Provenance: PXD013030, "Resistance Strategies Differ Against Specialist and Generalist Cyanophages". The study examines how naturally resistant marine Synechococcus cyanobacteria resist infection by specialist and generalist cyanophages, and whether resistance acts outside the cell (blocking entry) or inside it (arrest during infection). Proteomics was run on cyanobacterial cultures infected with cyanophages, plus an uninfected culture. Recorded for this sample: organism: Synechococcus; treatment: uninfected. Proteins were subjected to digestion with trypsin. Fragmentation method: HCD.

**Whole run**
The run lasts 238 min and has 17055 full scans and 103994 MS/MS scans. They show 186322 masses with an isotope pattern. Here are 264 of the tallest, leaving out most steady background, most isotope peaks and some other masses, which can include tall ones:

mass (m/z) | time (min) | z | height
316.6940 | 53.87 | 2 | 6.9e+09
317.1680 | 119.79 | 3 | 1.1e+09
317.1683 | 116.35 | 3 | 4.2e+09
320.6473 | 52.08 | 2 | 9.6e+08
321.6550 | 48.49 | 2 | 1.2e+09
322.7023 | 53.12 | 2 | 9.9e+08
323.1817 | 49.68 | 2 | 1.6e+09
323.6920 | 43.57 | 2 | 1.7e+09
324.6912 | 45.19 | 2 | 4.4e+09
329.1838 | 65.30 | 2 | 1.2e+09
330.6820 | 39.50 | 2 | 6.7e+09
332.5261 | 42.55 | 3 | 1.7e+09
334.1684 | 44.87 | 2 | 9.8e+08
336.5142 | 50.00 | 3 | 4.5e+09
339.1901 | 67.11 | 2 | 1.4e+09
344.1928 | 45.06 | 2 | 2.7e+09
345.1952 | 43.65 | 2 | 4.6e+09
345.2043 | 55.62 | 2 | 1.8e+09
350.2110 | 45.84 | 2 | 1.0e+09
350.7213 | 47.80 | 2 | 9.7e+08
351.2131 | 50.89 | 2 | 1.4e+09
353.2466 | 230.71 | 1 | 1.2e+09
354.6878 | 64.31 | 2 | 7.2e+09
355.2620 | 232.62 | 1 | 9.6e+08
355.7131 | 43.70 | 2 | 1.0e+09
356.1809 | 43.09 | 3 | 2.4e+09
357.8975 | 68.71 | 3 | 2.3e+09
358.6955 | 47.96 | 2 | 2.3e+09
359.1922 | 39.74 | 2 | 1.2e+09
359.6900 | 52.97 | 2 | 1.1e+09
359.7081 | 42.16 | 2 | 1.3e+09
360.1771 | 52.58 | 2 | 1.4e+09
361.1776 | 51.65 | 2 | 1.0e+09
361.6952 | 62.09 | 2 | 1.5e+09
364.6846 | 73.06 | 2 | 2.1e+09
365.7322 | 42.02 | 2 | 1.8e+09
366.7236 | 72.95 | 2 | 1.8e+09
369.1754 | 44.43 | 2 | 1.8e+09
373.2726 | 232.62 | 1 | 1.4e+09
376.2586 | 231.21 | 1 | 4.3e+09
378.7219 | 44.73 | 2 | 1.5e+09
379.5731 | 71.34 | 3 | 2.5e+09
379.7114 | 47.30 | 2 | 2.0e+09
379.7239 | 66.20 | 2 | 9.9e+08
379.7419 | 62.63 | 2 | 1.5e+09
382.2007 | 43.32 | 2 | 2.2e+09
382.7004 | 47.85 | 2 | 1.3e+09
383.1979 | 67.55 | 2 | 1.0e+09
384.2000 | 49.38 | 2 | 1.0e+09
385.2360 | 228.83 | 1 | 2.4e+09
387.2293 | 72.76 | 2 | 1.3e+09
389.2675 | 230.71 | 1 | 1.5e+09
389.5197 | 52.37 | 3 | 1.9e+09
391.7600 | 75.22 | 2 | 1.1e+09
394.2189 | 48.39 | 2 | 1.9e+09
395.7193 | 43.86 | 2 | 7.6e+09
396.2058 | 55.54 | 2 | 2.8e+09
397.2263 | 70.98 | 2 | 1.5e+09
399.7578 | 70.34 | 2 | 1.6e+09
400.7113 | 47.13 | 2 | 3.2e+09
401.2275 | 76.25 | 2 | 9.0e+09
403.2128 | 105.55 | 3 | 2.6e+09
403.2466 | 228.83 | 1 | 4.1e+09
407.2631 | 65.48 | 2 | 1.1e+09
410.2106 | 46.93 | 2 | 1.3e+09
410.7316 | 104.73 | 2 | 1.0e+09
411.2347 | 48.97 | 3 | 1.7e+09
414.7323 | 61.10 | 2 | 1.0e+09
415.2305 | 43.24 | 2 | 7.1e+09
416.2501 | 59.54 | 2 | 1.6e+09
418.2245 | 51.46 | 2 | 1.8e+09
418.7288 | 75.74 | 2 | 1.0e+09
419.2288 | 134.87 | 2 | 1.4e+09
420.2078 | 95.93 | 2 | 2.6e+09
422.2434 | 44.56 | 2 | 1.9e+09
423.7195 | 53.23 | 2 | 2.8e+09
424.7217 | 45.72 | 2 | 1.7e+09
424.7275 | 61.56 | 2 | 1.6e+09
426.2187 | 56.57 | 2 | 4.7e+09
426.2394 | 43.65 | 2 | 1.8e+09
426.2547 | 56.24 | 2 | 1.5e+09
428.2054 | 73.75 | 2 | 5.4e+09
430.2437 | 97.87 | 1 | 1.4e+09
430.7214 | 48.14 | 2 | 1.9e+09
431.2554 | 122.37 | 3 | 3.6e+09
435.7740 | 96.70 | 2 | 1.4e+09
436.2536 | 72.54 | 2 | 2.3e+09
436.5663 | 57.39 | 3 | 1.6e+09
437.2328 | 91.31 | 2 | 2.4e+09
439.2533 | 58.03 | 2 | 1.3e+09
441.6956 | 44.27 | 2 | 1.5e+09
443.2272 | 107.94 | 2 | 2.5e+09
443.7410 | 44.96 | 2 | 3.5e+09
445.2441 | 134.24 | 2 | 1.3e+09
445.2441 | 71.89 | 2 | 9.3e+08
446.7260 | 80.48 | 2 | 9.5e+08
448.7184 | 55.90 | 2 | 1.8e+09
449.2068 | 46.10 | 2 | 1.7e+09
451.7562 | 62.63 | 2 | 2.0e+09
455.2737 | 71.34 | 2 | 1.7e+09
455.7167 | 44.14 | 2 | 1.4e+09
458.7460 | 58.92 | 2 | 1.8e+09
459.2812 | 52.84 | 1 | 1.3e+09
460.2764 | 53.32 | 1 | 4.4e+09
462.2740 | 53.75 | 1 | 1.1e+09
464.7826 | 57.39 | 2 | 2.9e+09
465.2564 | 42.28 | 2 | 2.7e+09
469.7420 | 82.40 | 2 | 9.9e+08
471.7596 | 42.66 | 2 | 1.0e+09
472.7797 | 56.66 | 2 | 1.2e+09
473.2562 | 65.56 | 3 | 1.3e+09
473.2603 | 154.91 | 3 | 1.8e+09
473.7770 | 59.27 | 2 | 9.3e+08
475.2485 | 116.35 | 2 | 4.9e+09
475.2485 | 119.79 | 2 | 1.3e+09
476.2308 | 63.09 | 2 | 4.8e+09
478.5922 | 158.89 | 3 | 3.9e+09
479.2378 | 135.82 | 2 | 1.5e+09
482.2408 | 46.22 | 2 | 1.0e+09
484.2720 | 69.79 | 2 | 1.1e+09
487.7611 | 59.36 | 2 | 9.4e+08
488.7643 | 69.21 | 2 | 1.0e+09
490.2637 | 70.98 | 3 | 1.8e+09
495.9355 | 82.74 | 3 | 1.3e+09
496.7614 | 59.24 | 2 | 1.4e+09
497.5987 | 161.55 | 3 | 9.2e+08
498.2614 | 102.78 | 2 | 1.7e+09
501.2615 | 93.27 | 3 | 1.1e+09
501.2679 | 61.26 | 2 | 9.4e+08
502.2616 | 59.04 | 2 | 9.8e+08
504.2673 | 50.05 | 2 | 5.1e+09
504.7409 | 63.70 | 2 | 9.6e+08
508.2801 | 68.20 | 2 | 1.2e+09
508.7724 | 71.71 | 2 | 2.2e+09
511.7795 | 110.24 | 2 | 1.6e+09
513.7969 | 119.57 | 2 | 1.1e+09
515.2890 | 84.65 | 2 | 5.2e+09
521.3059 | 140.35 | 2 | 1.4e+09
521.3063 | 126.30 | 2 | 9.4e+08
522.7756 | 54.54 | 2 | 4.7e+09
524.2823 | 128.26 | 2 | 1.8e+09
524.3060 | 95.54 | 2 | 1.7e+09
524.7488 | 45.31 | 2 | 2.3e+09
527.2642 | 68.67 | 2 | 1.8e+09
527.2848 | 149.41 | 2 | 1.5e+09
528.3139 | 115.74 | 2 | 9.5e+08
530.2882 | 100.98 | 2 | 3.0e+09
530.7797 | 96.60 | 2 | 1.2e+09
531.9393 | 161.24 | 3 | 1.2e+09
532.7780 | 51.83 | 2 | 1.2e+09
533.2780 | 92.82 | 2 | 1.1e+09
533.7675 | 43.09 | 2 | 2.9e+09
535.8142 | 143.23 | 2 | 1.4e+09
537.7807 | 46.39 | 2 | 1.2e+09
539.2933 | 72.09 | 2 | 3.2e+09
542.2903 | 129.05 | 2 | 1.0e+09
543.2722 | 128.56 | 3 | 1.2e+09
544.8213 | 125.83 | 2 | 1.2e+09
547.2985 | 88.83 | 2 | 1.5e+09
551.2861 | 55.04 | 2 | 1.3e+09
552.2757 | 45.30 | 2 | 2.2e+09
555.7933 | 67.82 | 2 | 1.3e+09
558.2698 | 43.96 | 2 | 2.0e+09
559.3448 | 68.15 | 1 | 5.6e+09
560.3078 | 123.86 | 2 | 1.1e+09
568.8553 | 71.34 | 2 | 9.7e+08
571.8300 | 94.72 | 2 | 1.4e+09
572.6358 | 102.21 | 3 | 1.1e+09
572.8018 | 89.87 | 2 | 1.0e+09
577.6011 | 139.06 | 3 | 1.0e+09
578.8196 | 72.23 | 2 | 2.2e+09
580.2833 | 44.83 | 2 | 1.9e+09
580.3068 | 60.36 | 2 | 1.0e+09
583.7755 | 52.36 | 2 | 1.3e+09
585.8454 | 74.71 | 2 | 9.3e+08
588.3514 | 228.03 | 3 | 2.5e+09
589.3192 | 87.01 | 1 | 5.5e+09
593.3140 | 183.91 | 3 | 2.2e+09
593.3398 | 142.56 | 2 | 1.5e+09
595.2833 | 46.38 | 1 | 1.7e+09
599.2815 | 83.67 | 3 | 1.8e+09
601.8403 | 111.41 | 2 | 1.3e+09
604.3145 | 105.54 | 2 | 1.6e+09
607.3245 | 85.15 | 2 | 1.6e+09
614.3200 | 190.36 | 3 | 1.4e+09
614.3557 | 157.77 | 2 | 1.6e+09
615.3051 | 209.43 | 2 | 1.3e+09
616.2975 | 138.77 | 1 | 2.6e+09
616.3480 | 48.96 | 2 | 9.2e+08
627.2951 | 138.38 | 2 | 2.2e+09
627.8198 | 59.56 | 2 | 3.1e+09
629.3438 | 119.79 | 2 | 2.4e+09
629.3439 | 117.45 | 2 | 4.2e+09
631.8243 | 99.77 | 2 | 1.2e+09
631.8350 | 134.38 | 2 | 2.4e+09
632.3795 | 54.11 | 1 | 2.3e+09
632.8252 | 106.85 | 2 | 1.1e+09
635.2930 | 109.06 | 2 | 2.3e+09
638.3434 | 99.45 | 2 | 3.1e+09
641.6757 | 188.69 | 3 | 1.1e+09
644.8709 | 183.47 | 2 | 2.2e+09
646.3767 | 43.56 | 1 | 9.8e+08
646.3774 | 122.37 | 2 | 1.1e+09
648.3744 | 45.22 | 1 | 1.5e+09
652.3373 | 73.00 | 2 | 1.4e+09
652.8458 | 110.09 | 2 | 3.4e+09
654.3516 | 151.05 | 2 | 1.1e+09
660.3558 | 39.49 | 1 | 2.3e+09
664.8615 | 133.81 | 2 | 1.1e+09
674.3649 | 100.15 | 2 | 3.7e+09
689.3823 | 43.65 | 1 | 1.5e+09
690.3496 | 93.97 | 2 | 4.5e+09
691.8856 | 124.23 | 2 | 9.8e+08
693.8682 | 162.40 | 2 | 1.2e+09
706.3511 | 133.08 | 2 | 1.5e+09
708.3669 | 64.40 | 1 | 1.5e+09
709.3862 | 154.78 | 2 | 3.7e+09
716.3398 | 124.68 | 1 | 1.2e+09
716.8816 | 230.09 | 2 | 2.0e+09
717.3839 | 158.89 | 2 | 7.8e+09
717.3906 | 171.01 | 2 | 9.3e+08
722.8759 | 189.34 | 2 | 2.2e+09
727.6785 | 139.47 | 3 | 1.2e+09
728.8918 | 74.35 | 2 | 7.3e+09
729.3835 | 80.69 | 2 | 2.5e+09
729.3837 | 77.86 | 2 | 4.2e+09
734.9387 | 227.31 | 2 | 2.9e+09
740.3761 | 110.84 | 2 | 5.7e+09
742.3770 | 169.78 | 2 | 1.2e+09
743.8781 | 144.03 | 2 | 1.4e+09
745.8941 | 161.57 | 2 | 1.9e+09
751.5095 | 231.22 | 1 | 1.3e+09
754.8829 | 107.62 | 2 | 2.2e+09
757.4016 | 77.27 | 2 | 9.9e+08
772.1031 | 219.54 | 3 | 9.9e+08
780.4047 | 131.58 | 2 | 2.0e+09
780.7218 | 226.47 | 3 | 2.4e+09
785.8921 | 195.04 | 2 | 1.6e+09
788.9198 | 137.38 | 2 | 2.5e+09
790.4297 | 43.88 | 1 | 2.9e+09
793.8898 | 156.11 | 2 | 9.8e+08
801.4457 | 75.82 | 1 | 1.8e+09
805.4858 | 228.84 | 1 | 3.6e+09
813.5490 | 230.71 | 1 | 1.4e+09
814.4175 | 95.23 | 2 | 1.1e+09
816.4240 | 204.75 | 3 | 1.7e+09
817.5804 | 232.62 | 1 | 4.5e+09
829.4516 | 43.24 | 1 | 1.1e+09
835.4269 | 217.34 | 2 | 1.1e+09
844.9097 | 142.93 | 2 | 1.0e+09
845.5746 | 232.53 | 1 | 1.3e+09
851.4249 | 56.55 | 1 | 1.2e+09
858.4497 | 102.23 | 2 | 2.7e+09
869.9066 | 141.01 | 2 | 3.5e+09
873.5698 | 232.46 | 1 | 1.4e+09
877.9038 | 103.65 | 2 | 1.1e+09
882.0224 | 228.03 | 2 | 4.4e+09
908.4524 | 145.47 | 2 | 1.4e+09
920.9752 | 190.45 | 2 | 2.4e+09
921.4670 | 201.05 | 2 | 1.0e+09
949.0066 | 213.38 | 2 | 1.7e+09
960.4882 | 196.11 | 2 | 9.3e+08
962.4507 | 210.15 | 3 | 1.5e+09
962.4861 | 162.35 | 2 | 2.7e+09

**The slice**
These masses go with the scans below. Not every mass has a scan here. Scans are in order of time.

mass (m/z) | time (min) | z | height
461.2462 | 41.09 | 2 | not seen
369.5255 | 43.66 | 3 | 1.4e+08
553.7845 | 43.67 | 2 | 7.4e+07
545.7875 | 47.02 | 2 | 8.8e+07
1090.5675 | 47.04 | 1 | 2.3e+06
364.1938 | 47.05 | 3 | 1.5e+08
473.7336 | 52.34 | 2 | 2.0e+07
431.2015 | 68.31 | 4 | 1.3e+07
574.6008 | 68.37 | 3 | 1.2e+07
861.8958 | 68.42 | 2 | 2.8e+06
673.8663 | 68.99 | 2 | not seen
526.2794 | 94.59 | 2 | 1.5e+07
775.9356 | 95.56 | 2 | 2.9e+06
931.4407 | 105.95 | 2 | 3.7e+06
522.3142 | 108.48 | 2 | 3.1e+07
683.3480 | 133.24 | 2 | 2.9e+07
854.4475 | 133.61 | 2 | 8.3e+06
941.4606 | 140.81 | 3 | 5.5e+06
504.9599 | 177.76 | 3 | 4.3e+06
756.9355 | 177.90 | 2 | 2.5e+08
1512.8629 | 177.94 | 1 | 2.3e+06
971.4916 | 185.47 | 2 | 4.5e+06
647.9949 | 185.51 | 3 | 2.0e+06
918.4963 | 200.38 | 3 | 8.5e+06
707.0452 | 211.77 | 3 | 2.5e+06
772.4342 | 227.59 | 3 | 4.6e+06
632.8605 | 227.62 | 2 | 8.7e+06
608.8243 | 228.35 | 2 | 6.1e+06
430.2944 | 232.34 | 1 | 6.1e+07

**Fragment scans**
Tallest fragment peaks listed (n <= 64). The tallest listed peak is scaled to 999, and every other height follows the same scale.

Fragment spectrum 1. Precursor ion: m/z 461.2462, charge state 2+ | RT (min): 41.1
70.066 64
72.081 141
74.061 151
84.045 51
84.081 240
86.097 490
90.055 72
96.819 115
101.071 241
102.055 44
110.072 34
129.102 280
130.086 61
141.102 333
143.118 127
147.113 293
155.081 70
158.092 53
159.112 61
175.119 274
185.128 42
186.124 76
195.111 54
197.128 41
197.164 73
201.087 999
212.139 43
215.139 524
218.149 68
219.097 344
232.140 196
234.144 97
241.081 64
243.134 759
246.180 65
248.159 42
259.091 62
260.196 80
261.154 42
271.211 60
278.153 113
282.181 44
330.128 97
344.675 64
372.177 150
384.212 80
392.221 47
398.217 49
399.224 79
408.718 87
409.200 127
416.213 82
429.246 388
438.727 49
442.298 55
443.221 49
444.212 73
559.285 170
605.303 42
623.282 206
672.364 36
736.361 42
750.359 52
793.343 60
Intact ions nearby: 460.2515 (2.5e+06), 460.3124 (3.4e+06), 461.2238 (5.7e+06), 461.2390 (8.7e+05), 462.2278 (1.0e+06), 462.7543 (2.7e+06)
Peptide candidates: unidentified

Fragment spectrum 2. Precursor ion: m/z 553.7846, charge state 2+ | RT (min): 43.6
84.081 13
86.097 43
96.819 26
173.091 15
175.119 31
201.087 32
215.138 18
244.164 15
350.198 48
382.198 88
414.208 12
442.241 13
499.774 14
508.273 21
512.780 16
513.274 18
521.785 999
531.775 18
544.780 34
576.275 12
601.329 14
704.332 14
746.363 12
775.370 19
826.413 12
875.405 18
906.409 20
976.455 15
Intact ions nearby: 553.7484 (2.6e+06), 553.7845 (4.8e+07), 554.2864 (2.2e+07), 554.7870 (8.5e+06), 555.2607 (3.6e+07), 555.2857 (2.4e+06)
Peptide candidates:
1) ITETRPM(+15.99)SR: secure, 99%
Peak identities:
mz,ion
175.119,y(1)
382.198,y(6)^2+
215.138,b(2)
601.329,b(5)
442.241,y(4)-64
746.363,y(6)-17
350.198,y(6)-64^2+
875.405,y(7)-17
976.455,y(8)-17
414.208,b(7)-18^2+
521.785,parent-64^2+
544.780,parent-18^2+
86.097,imm(L/I)

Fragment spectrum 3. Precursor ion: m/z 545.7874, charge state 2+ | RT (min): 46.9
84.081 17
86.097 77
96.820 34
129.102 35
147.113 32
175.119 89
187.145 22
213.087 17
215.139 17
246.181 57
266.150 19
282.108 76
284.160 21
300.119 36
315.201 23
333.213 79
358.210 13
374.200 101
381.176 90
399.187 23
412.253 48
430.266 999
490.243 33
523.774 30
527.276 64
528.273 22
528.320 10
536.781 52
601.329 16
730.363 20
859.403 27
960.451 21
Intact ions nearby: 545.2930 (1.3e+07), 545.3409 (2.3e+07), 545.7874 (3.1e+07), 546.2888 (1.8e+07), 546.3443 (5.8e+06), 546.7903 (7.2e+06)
Against scan 2, the neutral mass is about 15.99 Da lighter. The peaks in common include scan 2's b(2), b(5) and y(1). Shifted by that mass, divided by the ion's charge: scan 2's y(6)^2+ to 374.200.
Peptide candidates:
1) ITETRPMSR: probable, 95%
Peak identities:
mz,ion
175.119,y(1)
490.243,y(4)
374.200,y(6)^2+
215.139,b(2)
601.329,b(5)
730.363,y(6)-17
859.403,y(7)-17
960.451,y(8)-17
187.145,a(2)
536.781,parent-18^2+
86.097,imm(L/I)

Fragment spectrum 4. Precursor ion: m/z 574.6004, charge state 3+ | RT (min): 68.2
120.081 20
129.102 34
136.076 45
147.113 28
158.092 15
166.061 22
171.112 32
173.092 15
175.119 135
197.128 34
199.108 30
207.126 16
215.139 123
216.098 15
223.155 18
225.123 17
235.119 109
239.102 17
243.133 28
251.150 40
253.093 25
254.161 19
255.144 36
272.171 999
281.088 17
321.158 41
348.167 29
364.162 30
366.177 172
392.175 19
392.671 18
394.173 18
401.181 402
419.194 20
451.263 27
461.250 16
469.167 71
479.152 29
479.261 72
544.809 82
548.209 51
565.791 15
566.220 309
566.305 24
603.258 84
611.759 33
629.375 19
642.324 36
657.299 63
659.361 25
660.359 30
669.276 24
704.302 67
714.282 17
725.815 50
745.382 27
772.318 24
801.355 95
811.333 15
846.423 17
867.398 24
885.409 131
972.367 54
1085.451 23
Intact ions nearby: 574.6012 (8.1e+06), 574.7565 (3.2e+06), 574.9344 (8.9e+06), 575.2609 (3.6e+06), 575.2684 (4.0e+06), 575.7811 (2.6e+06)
Peptide candidates:
1) IDHLYQDPHESDPR: probable, 90%
Peak identities:
mz,ion
175.119,y(1)
272.171,y(2)
419.194,y(7)^2+
366.177,b(3)
479.261,b(4)
642.324,b(5)
885.409,b(7)
725.815,b(12)^2+
158.092,y(1)-17
254.161,y(2)-18
255.144,y(2)-17
348.167,b(3)-18
461.250,b(4)-18
867.398,b(7)-18
451.263,a(4)
207.126,internal PH-28
223.155,internal HL-28
235.119,internal PH
251.150,internal HL
253.093,internal DH
364.162,internal PHE
469.167,internal HESD
566.220,internal PHESD
136.076,imm(Y)

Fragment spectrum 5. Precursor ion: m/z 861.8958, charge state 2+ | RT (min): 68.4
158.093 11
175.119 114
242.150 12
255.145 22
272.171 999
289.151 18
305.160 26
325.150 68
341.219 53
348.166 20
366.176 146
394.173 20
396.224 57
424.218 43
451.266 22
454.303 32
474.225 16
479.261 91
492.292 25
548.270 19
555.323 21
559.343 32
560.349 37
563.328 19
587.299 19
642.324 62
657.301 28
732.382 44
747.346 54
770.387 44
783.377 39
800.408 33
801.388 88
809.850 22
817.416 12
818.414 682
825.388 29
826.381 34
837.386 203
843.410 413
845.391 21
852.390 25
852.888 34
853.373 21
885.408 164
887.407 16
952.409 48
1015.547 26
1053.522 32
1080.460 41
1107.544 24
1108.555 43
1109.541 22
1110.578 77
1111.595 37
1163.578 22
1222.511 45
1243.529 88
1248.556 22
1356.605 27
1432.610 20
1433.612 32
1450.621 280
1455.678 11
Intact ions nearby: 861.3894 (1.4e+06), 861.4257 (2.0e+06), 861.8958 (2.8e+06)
Peptide candidates:
1) IDHLYQDPHESDPR at M+1: secure, 99%
Peak identities:
mz,ion
175.119,y(1)
272.171,y(2)
474.225,y(4)
837.386,y(7)
952.409,y(8)
1080.460,y(9)
1243.529,y(10)
1356.605,y(11)
747.346,y(12)^2+
366.176,b(3)
479.261,b(4)
642.324,b(5)
770.387,b(6)
885.408,b(7)
1248.556,b(10)
1450.621,b(12)
158.093,y(1)-17
255.145,y(2)-17
348.166,b(3)-18
1432.610,b(12)-18
451.266,a(4)
852.390,parent-18^2+
852.888,parent-17^2+
1433.612,b(12)-18 iso1

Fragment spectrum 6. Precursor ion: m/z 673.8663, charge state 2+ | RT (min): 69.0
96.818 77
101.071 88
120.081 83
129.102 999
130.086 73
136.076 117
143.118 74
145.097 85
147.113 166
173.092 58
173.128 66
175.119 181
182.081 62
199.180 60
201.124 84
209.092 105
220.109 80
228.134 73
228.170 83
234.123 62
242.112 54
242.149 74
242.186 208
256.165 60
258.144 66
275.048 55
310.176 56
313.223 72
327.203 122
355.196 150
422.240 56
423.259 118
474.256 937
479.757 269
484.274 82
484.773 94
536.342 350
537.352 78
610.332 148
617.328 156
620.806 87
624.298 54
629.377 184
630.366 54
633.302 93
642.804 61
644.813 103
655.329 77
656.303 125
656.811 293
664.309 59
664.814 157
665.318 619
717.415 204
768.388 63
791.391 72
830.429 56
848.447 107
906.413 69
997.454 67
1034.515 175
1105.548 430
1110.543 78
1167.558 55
Peptide candidates:
1) LKAGESSDALTVR: probable, 90%
Peak identities:
mz,ion
175.119,y(1)
848.447,y(8)
1034.515,y(10)
1105.548,y(11)
617.328,y(12)^2+
242.186,b(2)
313.223,b(3)
830.429,y(8)-18

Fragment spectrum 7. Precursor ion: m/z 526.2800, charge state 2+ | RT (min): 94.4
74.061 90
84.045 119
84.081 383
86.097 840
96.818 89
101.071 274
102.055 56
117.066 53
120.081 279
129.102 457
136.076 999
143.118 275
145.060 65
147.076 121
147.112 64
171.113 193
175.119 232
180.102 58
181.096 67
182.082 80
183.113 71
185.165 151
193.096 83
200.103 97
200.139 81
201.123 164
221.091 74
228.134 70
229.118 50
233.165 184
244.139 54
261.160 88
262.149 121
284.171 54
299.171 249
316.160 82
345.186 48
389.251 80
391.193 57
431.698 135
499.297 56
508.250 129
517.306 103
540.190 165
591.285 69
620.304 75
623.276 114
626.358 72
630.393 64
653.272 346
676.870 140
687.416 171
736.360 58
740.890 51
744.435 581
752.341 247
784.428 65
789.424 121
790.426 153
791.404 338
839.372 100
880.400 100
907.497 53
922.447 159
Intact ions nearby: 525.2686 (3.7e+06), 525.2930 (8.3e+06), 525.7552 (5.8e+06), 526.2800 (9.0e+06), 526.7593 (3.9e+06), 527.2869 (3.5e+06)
Peptide candidates:
1) SGYGGLQTIR: secure, 99%
Peak identities:
mz,ion
175.119,y(1)
389.251,y(3)
517.306,y(4)
630.393,y(5)
687.416,y(6)
744.435,y(7)
907.497,y(8)
145.060,b(2)
499.297,y(4)-18
117.066,a(2)
228.134,internal GGL
299.171,internal GLQ
74.061,imm(T)
84.045,imm(Q-17)
86.097,imm(L/I)
101.071,imm(Q)
136.076,imm(Y)

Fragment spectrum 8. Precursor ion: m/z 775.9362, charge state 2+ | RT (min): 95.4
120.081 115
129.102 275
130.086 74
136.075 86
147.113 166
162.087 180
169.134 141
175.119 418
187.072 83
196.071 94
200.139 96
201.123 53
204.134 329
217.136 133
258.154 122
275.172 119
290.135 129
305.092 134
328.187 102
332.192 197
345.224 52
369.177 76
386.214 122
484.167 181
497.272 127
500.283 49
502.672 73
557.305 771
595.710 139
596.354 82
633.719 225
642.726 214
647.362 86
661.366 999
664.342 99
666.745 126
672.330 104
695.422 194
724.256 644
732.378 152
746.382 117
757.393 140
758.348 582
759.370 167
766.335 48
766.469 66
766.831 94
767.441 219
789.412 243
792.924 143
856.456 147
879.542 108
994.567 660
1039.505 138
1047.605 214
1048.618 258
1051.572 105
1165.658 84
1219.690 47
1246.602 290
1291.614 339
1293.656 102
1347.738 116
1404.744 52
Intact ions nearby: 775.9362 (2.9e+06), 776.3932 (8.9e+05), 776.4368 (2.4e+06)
Peptide candidates:
1) TRQPLVAIDGPAGAGK: secure, 99%
Peak identities:
mz,ion
147.113,y(1)
204.134,y(2)
275.172,y(3)
332.192,y(4)
500.283,y(6)
557.305,y(7)
672.330,y(8)
856.456,y(10)
1165.658,y(13)
647.362,y(14)^2+
258.154,b(2)
386.214,b(3)
596.354,b(5)
695.422,b(6)
879.542,b(8)
994.567,b(9)
1219.690,b(12)
1347.738,b(14)
1404.744,b(15)
129.102,y(1)-18
130.086,y(1)-17

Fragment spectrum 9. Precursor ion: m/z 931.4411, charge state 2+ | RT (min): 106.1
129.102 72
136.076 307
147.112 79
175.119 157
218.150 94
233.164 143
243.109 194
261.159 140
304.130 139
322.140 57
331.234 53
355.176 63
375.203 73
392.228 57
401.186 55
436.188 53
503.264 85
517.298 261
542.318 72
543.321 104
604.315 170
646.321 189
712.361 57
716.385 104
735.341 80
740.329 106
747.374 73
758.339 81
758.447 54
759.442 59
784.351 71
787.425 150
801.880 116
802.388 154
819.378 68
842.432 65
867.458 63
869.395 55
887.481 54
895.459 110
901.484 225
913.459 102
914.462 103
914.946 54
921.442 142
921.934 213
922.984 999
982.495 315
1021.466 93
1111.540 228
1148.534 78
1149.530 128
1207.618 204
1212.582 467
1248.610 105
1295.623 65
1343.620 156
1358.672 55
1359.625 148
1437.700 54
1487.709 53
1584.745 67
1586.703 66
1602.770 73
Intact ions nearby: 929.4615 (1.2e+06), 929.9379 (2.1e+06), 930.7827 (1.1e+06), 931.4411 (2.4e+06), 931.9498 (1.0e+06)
Peptide candidates:
1) QEPAWVQTTGSGDVNN(+0.98)R at M+2: uncertain, 40%
2) FDDDLPVLQQLC(+57.02)QDR: outside chance, 20%
Peak identities (top candidate):
mz,ion
175.119,y(1)
503.264,y(4)
819.378,y(8)
1021.466,y(10)
1149.530,y(11)
1248.610,y(12)
1602.770,y(15)
801.880,y(15)^2+
401.186,y(8)-18^2+
1487.709,y(14)-18
1584.745,y(15)-18
921.442,parent-18^2+
921.934,parent-17^2+
802.388,y(15)^2+ iso1

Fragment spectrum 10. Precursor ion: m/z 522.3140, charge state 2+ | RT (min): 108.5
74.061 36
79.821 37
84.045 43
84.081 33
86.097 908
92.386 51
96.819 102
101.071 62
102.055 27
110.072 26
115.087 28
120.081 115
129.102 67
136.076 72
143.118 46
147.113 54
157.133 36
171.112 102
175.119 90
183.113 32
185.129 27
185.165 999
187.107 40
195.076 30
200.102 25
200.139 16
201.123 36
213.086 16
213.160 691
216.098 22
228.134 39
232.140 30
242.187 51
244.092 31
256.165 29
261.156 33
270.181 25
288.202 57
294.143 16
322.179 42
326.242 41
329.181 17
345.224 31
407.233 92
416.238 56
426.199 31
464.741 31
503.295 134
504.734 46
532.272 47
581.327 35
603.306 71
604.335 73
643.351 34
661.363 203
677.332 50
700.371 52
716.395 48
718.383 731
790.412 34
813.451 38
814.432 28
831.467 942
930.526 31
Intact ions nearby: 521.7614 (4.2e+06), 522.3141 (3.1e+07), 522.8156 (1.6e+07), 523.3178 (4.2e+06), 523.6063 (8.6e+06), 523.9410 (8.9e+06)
Peptide candidates:
1) LVLGGTGTLGR: secure, 99%
Peak identities:
mz,ion
175.119,y(1)
232.140,y(2)
345.224,y(3)
503.295,y(5)
604.335,y(6)
661.363,y(7)
718.383,y(8)
831.467,y(9)
416.238,y(9)^2+
930.526,y(10)
213.160,b(2)
326.242,b(3)
643.351,y(7)-18
322.179,y(7)-18^2+
700.371,y(8)-18
813.451,y(9)-18
407.233,y(9)-18^2+
185.165,a(2)
143.118,internal LG-28
171.112,internal LG
216.098,internal GGT
228.134,internal LGG
270.181,internal VLG
329.181,internal LGGT
74.061,imm(T)
86.097,imm(L/I)

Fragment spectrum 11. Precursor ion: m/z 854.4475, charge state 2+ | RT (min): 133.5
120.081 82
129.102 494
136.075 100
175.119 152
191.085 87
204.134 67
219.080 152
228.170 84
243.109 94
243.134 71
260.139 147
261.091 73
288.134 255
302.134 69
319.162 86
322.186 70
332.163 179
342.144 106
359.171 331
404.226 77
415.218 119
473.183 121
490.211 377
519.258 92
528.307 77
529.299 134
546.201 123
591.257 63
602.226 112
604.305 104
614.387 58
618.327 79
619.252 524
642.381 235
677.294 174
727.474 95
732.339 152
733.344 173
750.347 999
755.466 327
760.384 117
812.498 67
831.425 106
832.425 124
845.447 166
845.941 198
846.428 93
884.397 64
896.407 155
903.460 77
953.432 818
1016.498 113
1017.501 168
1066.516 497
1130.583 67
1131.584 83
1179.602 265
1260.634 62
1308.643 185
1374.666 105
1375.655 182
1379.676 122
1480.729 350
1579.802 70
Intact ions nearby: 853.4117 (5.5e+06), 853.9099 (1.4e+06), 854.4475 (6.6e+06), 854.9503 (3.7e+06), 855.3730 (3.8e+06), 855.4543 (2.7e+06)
Peptide candidates:
1) KVTAELLGYEAETAGR: secure, 99%
Peak identities:
mz,ion
175.119,y(1)
404.226,y(4)
604.305,y(6)
733.344,y(7)
896.407,y(8)
953.432,y(9)
1066.516,y(10)
1179.602,y(11)
1308.643,y(12)
1379.676,y(13)
1480.729,y(14)
1579.802,y(15)
228.170,b(2)
529.299,b(5)
642.381,b(6)
755.466,b(7)
614.387,a(6)
727.474,a(7)
845.447,parent-18^2+
845.941,parent-17^2+
302.134,internal TAE
415.218,internal TAEL
136.075,imm(Y)
Further peaks fit a co-eluting peptide: M(+15.99)AIDEINAAGGVEVDGK/2 at m/z 852.91, with y(2) 204.134, b(2) 219.080, y(3) 319.162, b(3) 332.163, y(8) 760.384, y(9) 831.425, y(11) 1016.498

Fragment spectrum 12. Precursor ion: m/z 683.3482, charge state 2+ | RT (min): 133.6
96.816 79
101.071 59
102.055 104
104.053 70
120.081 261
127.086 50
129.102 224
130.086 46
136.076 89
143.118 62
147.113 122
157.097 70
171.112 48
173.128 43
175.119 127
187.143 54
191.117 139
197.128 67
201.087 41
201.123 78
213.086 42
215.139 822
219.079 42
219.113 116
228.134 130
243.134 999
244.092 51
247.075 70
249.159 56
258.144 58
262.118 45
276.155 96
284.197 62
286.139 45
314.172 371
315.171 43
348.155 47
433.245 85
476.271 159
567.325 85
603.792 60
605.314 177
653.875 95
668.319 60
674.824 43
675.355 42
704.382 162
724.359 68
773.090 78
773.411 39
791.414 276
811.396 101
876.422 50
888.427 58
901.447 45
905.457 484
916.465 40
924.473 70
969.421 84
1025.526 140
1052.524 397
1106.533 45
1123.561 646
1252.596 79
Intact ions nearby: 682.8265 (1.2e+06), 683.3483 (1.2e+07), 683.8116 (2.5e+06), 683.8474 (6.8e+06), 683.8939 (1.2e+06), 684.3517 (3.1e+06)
Peptide candidates:
1) LEAFNSVESIEK: secure, 99%
Peak identities:
mz,ion
147.113,y(1)
276.155,y(2)
476.271,y(4)
605.314,y(5)
704.382,y(6)
791.414,y(7)
905.457,y(8)
1052.524,y(9)
1123.561,y(10)
1252.596,y(11)
243.134,b(2)
314.172,b(3)
129.102,y(1)-18
130.086,y(1)-17
258.144,y(2)-18
888.427,y(8)-17
1106.533,y(10)-17
215.139,a(2)
173.128,internal SI-28
191.117,internal AF-28
201.087,internal EA
201.123,internal SI
219.113,internal AF
262.118,internal FN
348.155,internal EAF
102.055,imm(E)
120.081,imm(F)

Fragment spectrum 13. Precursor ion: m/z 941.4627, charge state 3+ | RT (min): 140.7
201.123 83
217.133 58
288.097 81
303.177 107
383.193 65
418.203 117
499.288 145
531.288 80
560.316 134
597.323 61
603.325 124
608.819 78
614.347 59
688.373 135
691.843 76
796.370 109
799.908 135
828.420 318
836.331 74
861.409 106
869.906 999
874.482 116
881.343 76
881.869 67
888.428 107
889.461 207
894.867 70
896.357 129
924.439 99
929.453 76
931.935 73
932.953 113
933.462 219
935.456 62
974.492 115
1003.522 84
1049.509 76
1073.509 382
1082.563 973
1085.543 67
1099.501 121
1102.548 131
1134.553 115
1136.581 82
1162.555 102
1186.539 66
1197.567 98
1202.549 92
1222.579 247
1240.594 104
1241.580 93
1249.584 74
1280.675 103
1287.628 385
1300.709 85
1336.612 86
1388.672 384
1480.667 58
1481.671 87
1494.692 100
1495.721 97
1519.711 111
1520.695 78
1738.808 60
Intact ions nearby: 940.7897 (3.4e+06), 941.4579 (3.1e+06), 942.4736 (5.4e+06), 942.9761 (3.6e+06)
Peptide candidates: unassigned

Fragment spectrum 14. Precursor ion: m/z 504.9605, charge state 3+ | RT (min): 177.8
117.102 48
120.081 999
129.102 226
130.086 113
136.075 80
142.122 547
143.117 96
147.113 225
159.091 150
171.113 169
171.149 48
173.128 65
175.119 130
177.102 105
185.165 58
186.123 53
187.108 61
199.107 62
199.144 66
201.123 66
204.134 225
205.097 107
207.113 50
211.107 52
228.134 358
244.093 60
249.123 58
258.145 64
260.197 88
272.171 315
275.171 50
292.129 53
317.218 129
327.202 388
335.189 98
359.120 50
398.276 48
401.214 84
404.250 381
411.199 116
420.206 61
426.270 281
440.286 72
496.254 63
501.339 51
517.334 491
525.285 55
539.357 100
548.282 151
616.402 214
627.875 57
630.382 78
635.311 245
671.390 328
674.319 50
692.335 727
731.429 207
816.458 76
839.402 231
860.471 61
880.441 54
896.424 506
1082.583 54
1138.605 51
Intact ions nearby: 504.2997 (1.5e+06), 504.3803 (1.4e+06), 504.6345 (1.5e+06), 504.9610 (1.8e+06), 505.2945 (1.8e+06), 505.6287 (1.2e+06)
Peptide candidates:
1) VQVVLNEDVLSLGK: secure, 99%
Peak identities:
mz,ion
147.113,y(1)
204.134,y(2)
317.218,y(3)
404.250,y(4)
517.334,y(5)
616.402,y(6)
731.429,y(7)
860.471,y(8)
228.134,b(2)
327.202,b(3)
426.270,b(4)
539.357,b(5)
129.102,y(1)-18
130.086,y(1)-17
186.123,y(2)-18
187.108,y(2)-17
211.107,b(2)-17
880.441,b(8)-17
398.276,a(4)
258.145,internal SLG
359.120,internal NED
440.286,internal QVVL

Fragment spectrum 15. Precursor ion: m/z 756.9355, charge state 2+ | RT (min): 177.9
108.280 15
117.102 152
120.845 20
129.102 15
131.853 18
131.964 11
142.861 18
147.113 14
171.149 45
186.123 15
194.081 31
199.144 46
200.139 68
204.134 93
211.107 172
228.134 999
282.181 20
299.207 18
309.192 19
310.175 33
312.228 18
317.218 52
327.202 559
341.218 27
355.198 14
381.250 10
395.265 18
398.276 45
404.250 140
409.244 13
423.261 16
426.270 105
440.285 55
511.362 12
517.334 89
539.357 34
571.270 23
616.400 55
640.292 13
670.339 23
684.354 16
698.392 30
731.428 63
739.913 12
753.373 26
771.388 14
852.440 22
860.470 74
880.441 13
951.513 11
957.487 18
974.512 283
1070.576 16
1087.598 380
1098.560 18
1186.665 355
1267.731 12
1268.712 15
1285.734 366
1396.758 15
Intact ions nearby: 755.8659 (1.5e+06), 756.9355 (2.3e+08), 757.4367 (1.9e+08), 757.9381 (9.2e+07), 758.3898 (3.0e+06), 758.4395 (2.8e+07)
Same neutral mass as scan 14, in a different charge state and at about the same time. The peaks in common include that scan's y(1), y(2), y(3), y(4), y(5), y(6), y(7) and y(8).
Peptide candidates:
1) VQVVLNEDVLSLGK: secure, 99%
Peak identities:
mz,ion
147.113,y(1)
204.134,y(2)
317.218,y(3)
404.250,y(4)
517.334,y(5)
616.400,y(6)
731.428,y(7)
860.470,y(8)
974.512,y(9)
1087.598,y(10)
1186.665,y(11)
1285.734,y(12)
228.134,b(2)
327.202,b(3)
426.270,b(4)
539.357,b(5)
129.102,y(1)-18
186.123,y(2)-18
957.487,y(9)-17
1070.576,y(10)-17
1267.731,y(12)-18
1268.712,y(12)-17
1396.758,y(13)-17
698.392,y(13)-18^2+
211.107,b(2)-17
309.192,b(3)-18
310.175,b(3)-17
409.244,b(4)-17
880.441,b(8)-17
200.139,a(2)
299.207,a(3)
398.276,a(4)
511.362,a(5)
171.149,internal VV-28
199.144,internal VV
312.228,internal VVL
440.285,internal QVVL

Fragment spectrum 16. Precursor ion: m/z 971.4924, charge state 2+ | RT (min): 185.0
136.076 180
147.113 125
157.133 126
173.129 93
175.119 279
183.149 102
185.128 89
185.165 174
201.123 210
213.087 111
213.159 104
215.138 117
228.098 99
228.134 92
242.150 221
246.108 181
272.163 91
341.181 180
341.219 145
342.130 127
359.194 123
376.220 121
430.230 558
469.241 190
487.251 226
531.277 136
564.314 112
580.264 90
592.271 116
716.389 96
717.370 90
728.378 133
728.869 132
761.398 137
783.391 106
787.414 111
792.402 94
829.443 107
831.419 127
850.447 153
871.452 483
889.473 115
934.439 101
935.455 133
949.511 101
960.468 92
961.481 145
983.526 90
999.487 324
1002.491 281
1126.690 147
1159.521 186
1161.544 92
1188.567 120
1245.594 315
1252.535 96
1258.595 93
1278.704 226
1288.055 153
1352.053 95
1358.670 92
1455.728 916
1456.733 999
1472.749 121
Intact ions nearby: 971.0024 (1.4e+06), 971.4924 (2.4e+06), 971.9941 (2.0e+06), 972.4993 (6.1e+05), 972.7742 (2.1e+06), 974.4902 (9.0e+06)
Peptide candidates:
1) TGSLQPIGWMPNVDEAVK: secure, 99%
Peak identities:
mz,ion
147.113,y(1)
871.452,y(8)
1002.491,y(9)
1188.567,y(10)
1245.594,y(11)
1358.670,y(12)
1455.728,y(13)
792.402,y(14)^2+
246.108,b(3)
359.194,b(4)
487.251,b(5)
783.391,y(14)-18^2+
228.098,b(3)-18
341.181,b(4)-18
469.241,b(5)-18
1456.733,y(13) iso1

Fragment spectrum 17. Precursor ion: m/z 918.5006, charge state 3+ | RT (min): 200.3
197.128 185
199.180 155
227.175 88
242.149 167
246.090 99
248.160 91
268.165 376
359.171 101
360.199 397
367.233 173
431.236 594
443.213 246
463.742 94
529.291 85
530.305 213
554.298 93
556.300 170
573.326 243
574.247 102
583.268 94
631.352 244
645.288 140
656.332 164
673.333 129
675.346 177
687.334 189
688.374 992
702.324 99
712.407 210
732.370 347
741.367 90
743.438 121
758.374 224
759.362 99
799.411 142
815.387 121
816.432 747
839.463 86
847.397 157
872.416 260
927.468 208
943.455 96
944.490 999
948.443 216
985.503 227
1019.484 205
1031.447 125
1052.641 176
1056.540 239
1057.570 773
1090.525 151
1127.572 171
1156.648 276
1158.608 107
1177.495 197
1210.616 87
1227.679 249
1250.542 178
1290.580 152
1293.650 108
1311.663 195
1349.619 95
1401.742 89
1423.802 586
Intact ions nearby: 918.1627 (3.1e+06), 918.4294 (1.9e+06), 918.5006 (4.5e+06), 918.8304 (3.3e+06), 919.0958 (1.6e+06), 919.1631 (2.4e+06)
Peptide candidates:
1) IAEELMAGGLAATTPVAVIQQGTVAGQR at M+1: probable, 90%
Peak identities:
mz,ion
360.199,y(3)
431.236,y(4)
530.305,y(5)
631.352,y(6)
688.374,y(7)
816.432,y(8)
944.490,y(9)
1057.570,y(10)
529.291,y(10)^2+
1156.648,y(11)
1227.679,y(12)
1423.802,y(14)
712.407,y(14)^2+
443.213,b(4)
556.300,b(5)
687.334,b(6)
758.374,b(7)
872.416,b(9)
985.503,b(10)
1056.540,b(11)
1127.572,b(12)
799.411,y(8)-17
927.468,y(9)-17
463.742,y(9)-18^2+
1210.616,b(13)-18
1311.663,b(14)-18
197.128,internal PV
242.149,internal IQ
268.165,internal PVA
367.233,internal PVAV

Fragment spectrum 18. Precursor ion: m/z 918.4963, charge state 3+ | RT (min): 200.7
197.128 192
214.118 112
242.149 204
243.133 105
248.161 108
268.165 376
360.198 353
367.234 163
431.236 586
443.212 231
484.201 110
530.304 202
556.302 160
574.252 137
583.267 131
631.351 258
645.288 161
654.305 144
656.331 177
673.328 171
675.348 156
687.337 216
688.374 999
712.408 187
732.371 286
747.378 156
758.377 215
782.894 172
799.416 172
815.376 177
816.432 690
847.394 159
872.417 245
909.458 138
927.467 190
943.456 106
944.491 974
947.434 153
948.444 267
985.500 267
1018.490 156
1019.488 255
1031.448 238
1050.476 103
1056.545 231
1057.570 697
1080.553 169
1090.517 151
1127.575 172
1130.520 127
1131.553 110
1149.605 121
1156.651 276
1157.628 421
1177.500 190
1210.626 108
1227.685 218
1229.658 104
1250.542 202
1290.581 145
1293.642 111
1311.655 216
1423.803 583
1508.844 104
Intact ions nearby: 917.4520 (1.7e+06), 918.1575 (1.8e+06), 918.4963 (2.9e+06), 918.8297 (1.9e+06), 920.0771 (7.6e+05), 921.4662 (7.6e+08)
Peptide candidates:
1) IAEELMAGGLAATTPVAVIQQGTVAGQR at M+1: secure, 99%
Peak identities:
mz,ion
360.198,y(3)
431.236,y(4)
530.304,y(5)
631.351,y(6)
688.374,y(7)
816.432,y(8)
944.491,y(9)
1057.570,y(10)
1156.651,y(11)
1227.685,y(12)
1423.803,y(14)
712.408,y(14)^2+
443.212,b(4)
556.302,b(5)
687.337,b(6)
758.377,b(7)
872.417,b(9)
985.500,b(10)
1056.545,b(11)
1127.575,b(12)
927.467,y(9)-17
1311.655,b(14)-18
197.128,internal PV
242.149,internal IQ
243.133,internal EL
268.165,internal PVA
367.234,internal PVAV

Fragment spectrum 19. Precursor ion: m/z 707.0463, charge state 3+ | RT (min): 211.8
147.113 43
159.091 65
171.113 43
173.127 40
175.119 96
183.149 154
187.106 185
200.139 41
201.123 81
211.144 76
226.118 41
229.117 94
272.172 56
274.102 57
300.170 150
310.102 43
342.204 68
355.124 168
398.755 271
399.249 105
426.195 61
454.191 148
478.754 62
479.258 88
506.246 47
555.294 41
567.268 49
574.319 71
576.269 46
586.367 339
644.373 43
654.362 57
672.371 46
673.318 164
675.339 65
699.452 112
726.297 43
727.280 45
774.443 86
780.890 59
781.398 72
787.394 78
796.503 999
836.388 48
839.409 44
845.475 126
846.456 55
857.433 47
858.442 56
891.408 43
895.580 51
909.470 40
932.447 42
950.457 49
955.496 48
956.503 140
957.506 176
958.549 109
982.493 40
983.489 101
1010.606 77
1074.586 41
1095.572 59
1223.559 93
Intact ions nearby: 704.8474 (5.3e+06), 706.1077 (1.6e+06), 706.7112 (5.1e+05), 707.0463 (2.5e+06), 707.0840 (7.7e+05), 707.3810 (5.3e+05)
Peptide candidates:
1) LWVSSVDYSADVPIGAGILR at M+1: secure, 99%
Peak identities:
mz,ion
175.119,y(1)
586.367,y(6)
699.452,y(7)
796.503,y(8)
398.755,y(8)^2+
1010.606,y(10)
300.170,b(2)
672.371,b(6)
787.394,b(7)
950.457,b(8)
1223.559,b(11)
555.294,b(5)-18
654.362,b(6)-18
932.447,b(8)-18
272.172,a(2)
644.373,a(6)
171.113,internal IG
183.149,internal PI-28
187.106,internal VS
211.144,internal PI
274.102,internal SAD
159.091,imm(W)

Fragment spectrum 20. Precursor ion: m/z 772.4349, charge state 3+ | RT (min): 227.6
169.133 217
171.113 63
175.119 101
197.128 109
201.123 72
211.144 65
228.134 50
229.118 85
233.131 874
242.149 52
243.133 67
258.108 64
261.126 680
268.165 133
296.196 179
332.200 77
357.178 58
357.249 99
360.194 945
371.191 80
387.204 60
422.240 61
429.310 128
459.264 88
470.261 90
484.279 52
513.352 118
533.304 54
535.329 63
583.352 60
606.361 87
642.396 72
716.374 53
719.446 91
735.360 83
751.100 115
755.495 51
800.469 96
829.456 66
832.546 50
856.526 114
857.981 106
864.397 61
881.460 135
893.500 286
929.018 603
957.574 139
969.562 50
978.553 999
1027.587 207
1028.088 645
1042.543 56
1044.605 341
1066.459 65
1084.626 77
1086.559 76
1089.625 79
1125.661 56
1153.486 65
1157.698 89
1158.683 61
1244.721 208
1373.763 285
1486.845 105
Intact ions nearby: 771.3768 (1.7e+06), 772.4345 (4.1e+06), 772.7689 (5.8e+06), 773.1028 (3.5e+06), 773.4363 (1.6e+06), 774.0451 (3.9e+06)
Peptide candidates:
1) M(+15.99)LVVAADLIESLSTTLERPLK: secure, 99%
Peak identities:
mz,ion
357.249,y(3)
513.352,y(4)
642.396,y(5)
856.526,y(7)
957.574,y(8)
1044.605,y(9)
1157.698,y(10)
1244.721,y(11)
1373.763,y(12)
1486.845,y(13)
800.469,y(14)^2+
857.981,y(15)^2+
893.500,y(16)^2+
929.018,y(17)^2+
978.553,y(18)^2+
1028.088,y(19)^2+
1084.626,y(20)^2+
261.126,b(2)
360.194,b(3)
459.264,b(4)
829.456,b(8)
1027.587,y(9)-17
197.128,b(2)-64
296.196,b(3)-64
233.131,a(2)
332.200,a(3)
751.100,parent-64^3+
171.113,internal VA
201.123,internal SL
211.144,internal PL
229.118,internal DL
242.149,internal VAA
243.133,internal IE
258.108,internal AAD
357.178,internal VAAD
371.191,internal AADL

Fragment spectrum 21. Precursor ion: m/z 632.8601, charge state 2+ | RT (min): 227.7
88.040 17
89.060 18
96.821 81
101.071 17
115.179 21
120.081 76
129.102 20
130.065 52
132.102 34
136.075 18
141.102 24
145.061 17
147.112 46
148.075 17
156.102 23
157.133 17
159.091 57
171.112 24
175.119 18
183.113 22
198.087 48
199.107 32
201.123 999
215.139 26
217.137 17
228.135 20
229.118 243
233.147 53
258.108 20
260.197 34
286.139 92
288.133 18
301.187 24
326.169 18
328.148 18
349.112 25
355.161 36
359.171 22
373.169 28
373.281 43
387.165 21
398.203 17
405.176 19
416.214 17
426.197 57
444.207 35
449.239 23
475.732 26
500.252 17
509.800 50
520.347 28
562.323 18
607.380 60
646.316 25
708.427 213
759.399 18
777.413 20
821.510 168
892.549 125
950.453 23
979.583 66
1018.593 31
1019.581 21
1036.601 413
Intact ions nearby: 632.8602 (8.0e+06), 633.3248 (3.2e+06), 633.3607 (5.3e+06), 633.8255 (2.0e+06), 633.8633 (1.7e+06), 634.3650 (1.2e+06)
Peptide candidates:
1) DIGSAITSFLLK: secure, 99%
Peak identities:
mz,ion
147.112,y(1)
260.197,y(2)
373.281,y(3)
520.347,y(4)
607.380,y(5)
708.427,y(6)
821.510,y(7)
892.549,y(8)
979.583,y(9)
1036.601,y(10)
229.118,b(2)
286.139,b(3)
373.169,b(4)
444.207,b(5)
129.102,y(1)-18
1018.593,y(10)-18
1019.581,y(10)-17
509.800,y(10)-18^2+
355.161,b(4)-18
426.197,b(5)-18
88.040,a(1)
201.123,a(2)
416.214,a(5)
145.061,internal GS
171.112,internal IG
215.139,internal IT
449.239,internal ITSF
120.081,imm(F)

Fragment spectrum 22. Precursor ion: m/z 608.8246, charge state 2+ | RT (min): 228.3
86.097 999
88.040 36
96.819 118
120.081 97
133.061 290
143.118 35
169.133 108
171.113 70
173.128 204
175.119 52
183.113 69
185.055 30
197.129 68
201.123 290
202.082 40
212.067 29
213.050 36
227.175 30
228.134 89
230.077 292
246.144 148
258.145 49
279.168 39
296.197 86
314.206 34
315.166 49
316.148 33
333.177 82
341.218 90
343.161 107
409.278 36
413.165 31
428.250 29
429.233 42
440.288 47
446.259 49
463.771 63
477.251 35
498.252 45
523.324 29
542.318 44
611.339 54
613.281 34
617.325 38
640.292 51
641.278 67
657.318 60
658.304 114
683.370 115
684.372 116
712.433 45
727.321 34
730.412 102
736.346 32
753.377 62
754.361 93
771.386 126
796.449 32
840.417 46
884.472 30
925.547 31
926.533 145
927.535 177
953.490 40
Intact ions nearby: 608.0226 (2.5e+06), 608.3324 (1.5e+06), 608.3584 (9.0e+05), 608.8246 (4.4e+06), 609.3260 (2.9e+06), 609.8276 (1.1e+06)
Peptide candidates:
1) DNLSN(+0.98)LLLSLGG: favoured, 75%
Peak identities:
mz,ion
133.061,y(2)
246.144,y(3)
333.177,y(4)
446.259,y(5)
230.077,b(2)
343.161,b(3)
658.304,b(6)
771.386,b(7)
884.472,b(8)
228.134,y(3)-18
428.250,y(5)-18
212.067,b(2)-18
213.050,b(2)-17
413.165,b(4)-17
640.292,b(6)-18
641.278,b(6)-17
753.377,b(7)-18
754.361,b(7)-17
953.490,b(9)-18
88.040,a(1)
202.082,a(2)
315.166,a(3)
143.118,internal LG-28
171.113,internal LG
173.128,internal LS-28
183.113,internal LS-18
201.123,internal LS
227.175,internal LL
258.145,internal SLG
296.197,internal LLS-18
314.206,internal LLS
316.148,internal LSN(+0.98)
429.233,internal LSN(+0.98)L
86.097,imm(L/I)

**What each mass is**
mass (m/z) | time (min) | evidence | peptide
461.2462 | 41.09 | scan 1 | unassigned
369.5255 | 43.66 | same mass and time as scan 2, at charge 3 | ITETRPM(+15.99)SR
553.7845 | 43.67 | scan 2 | ITETRPM(+15.99)SR
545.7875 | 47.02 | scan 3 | ITETRPMSR
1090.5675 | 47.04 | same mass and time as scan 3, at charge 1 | ITETRPMSR
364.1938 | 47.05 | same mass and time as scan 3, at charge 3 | ITETRPMSR
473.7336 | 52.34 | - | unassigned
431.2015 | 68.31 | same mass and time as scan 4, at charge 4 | IDHLYQDPHESDPR
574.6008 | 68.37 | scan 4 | IDHLYQDPHESDPR
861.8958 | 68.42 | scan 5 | IDHLYQDPHESDPR at M+1
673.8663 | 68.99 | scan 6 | LKAGESSDALTVR
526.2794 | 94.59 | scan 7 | SGYGGLQTIR
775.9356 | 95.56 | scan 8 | TRQPLVAIDGPAGAGK
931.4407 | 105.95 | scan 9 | QEPAWVQTTGSGDVNN(+0.98)R at M+2 (only a guess)
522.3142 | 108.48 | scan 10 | LVLGGTGTLGR
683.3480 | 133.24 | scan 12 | LEAFNSVESIEK
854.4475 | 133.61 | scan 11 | KVTAELLGYEAETAGR
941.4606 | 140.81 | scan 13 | unassigned
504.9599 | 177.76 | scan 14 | VQVVLNEDVLSLGK
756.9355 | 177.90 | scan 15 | VQVVLNEDVLSLGK
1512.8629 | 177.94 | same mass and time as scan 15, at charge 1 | VQVVLNEDVLSLGK
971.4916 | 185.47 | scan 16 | TGSLQPIGWMPNVDEAVK
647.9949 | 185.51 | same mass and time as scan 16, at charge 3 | TGSLQPIGWMPNVDEAVK
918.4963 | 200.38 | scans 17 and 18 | IAEELMAGGLAATTPVAVIQQGTVAGQR at M+1
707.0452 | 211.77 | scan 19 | LWVSSVDYSADVPIGAGILR at M+1
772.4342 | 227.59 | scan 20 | M(+15.99)LVVAADLIESLSTTLERPLK
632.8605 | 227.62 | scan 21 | DIGSAITSFLLK
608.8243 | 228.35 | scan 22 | DNLSN(+0.98)LLLSLGG (uncertain)
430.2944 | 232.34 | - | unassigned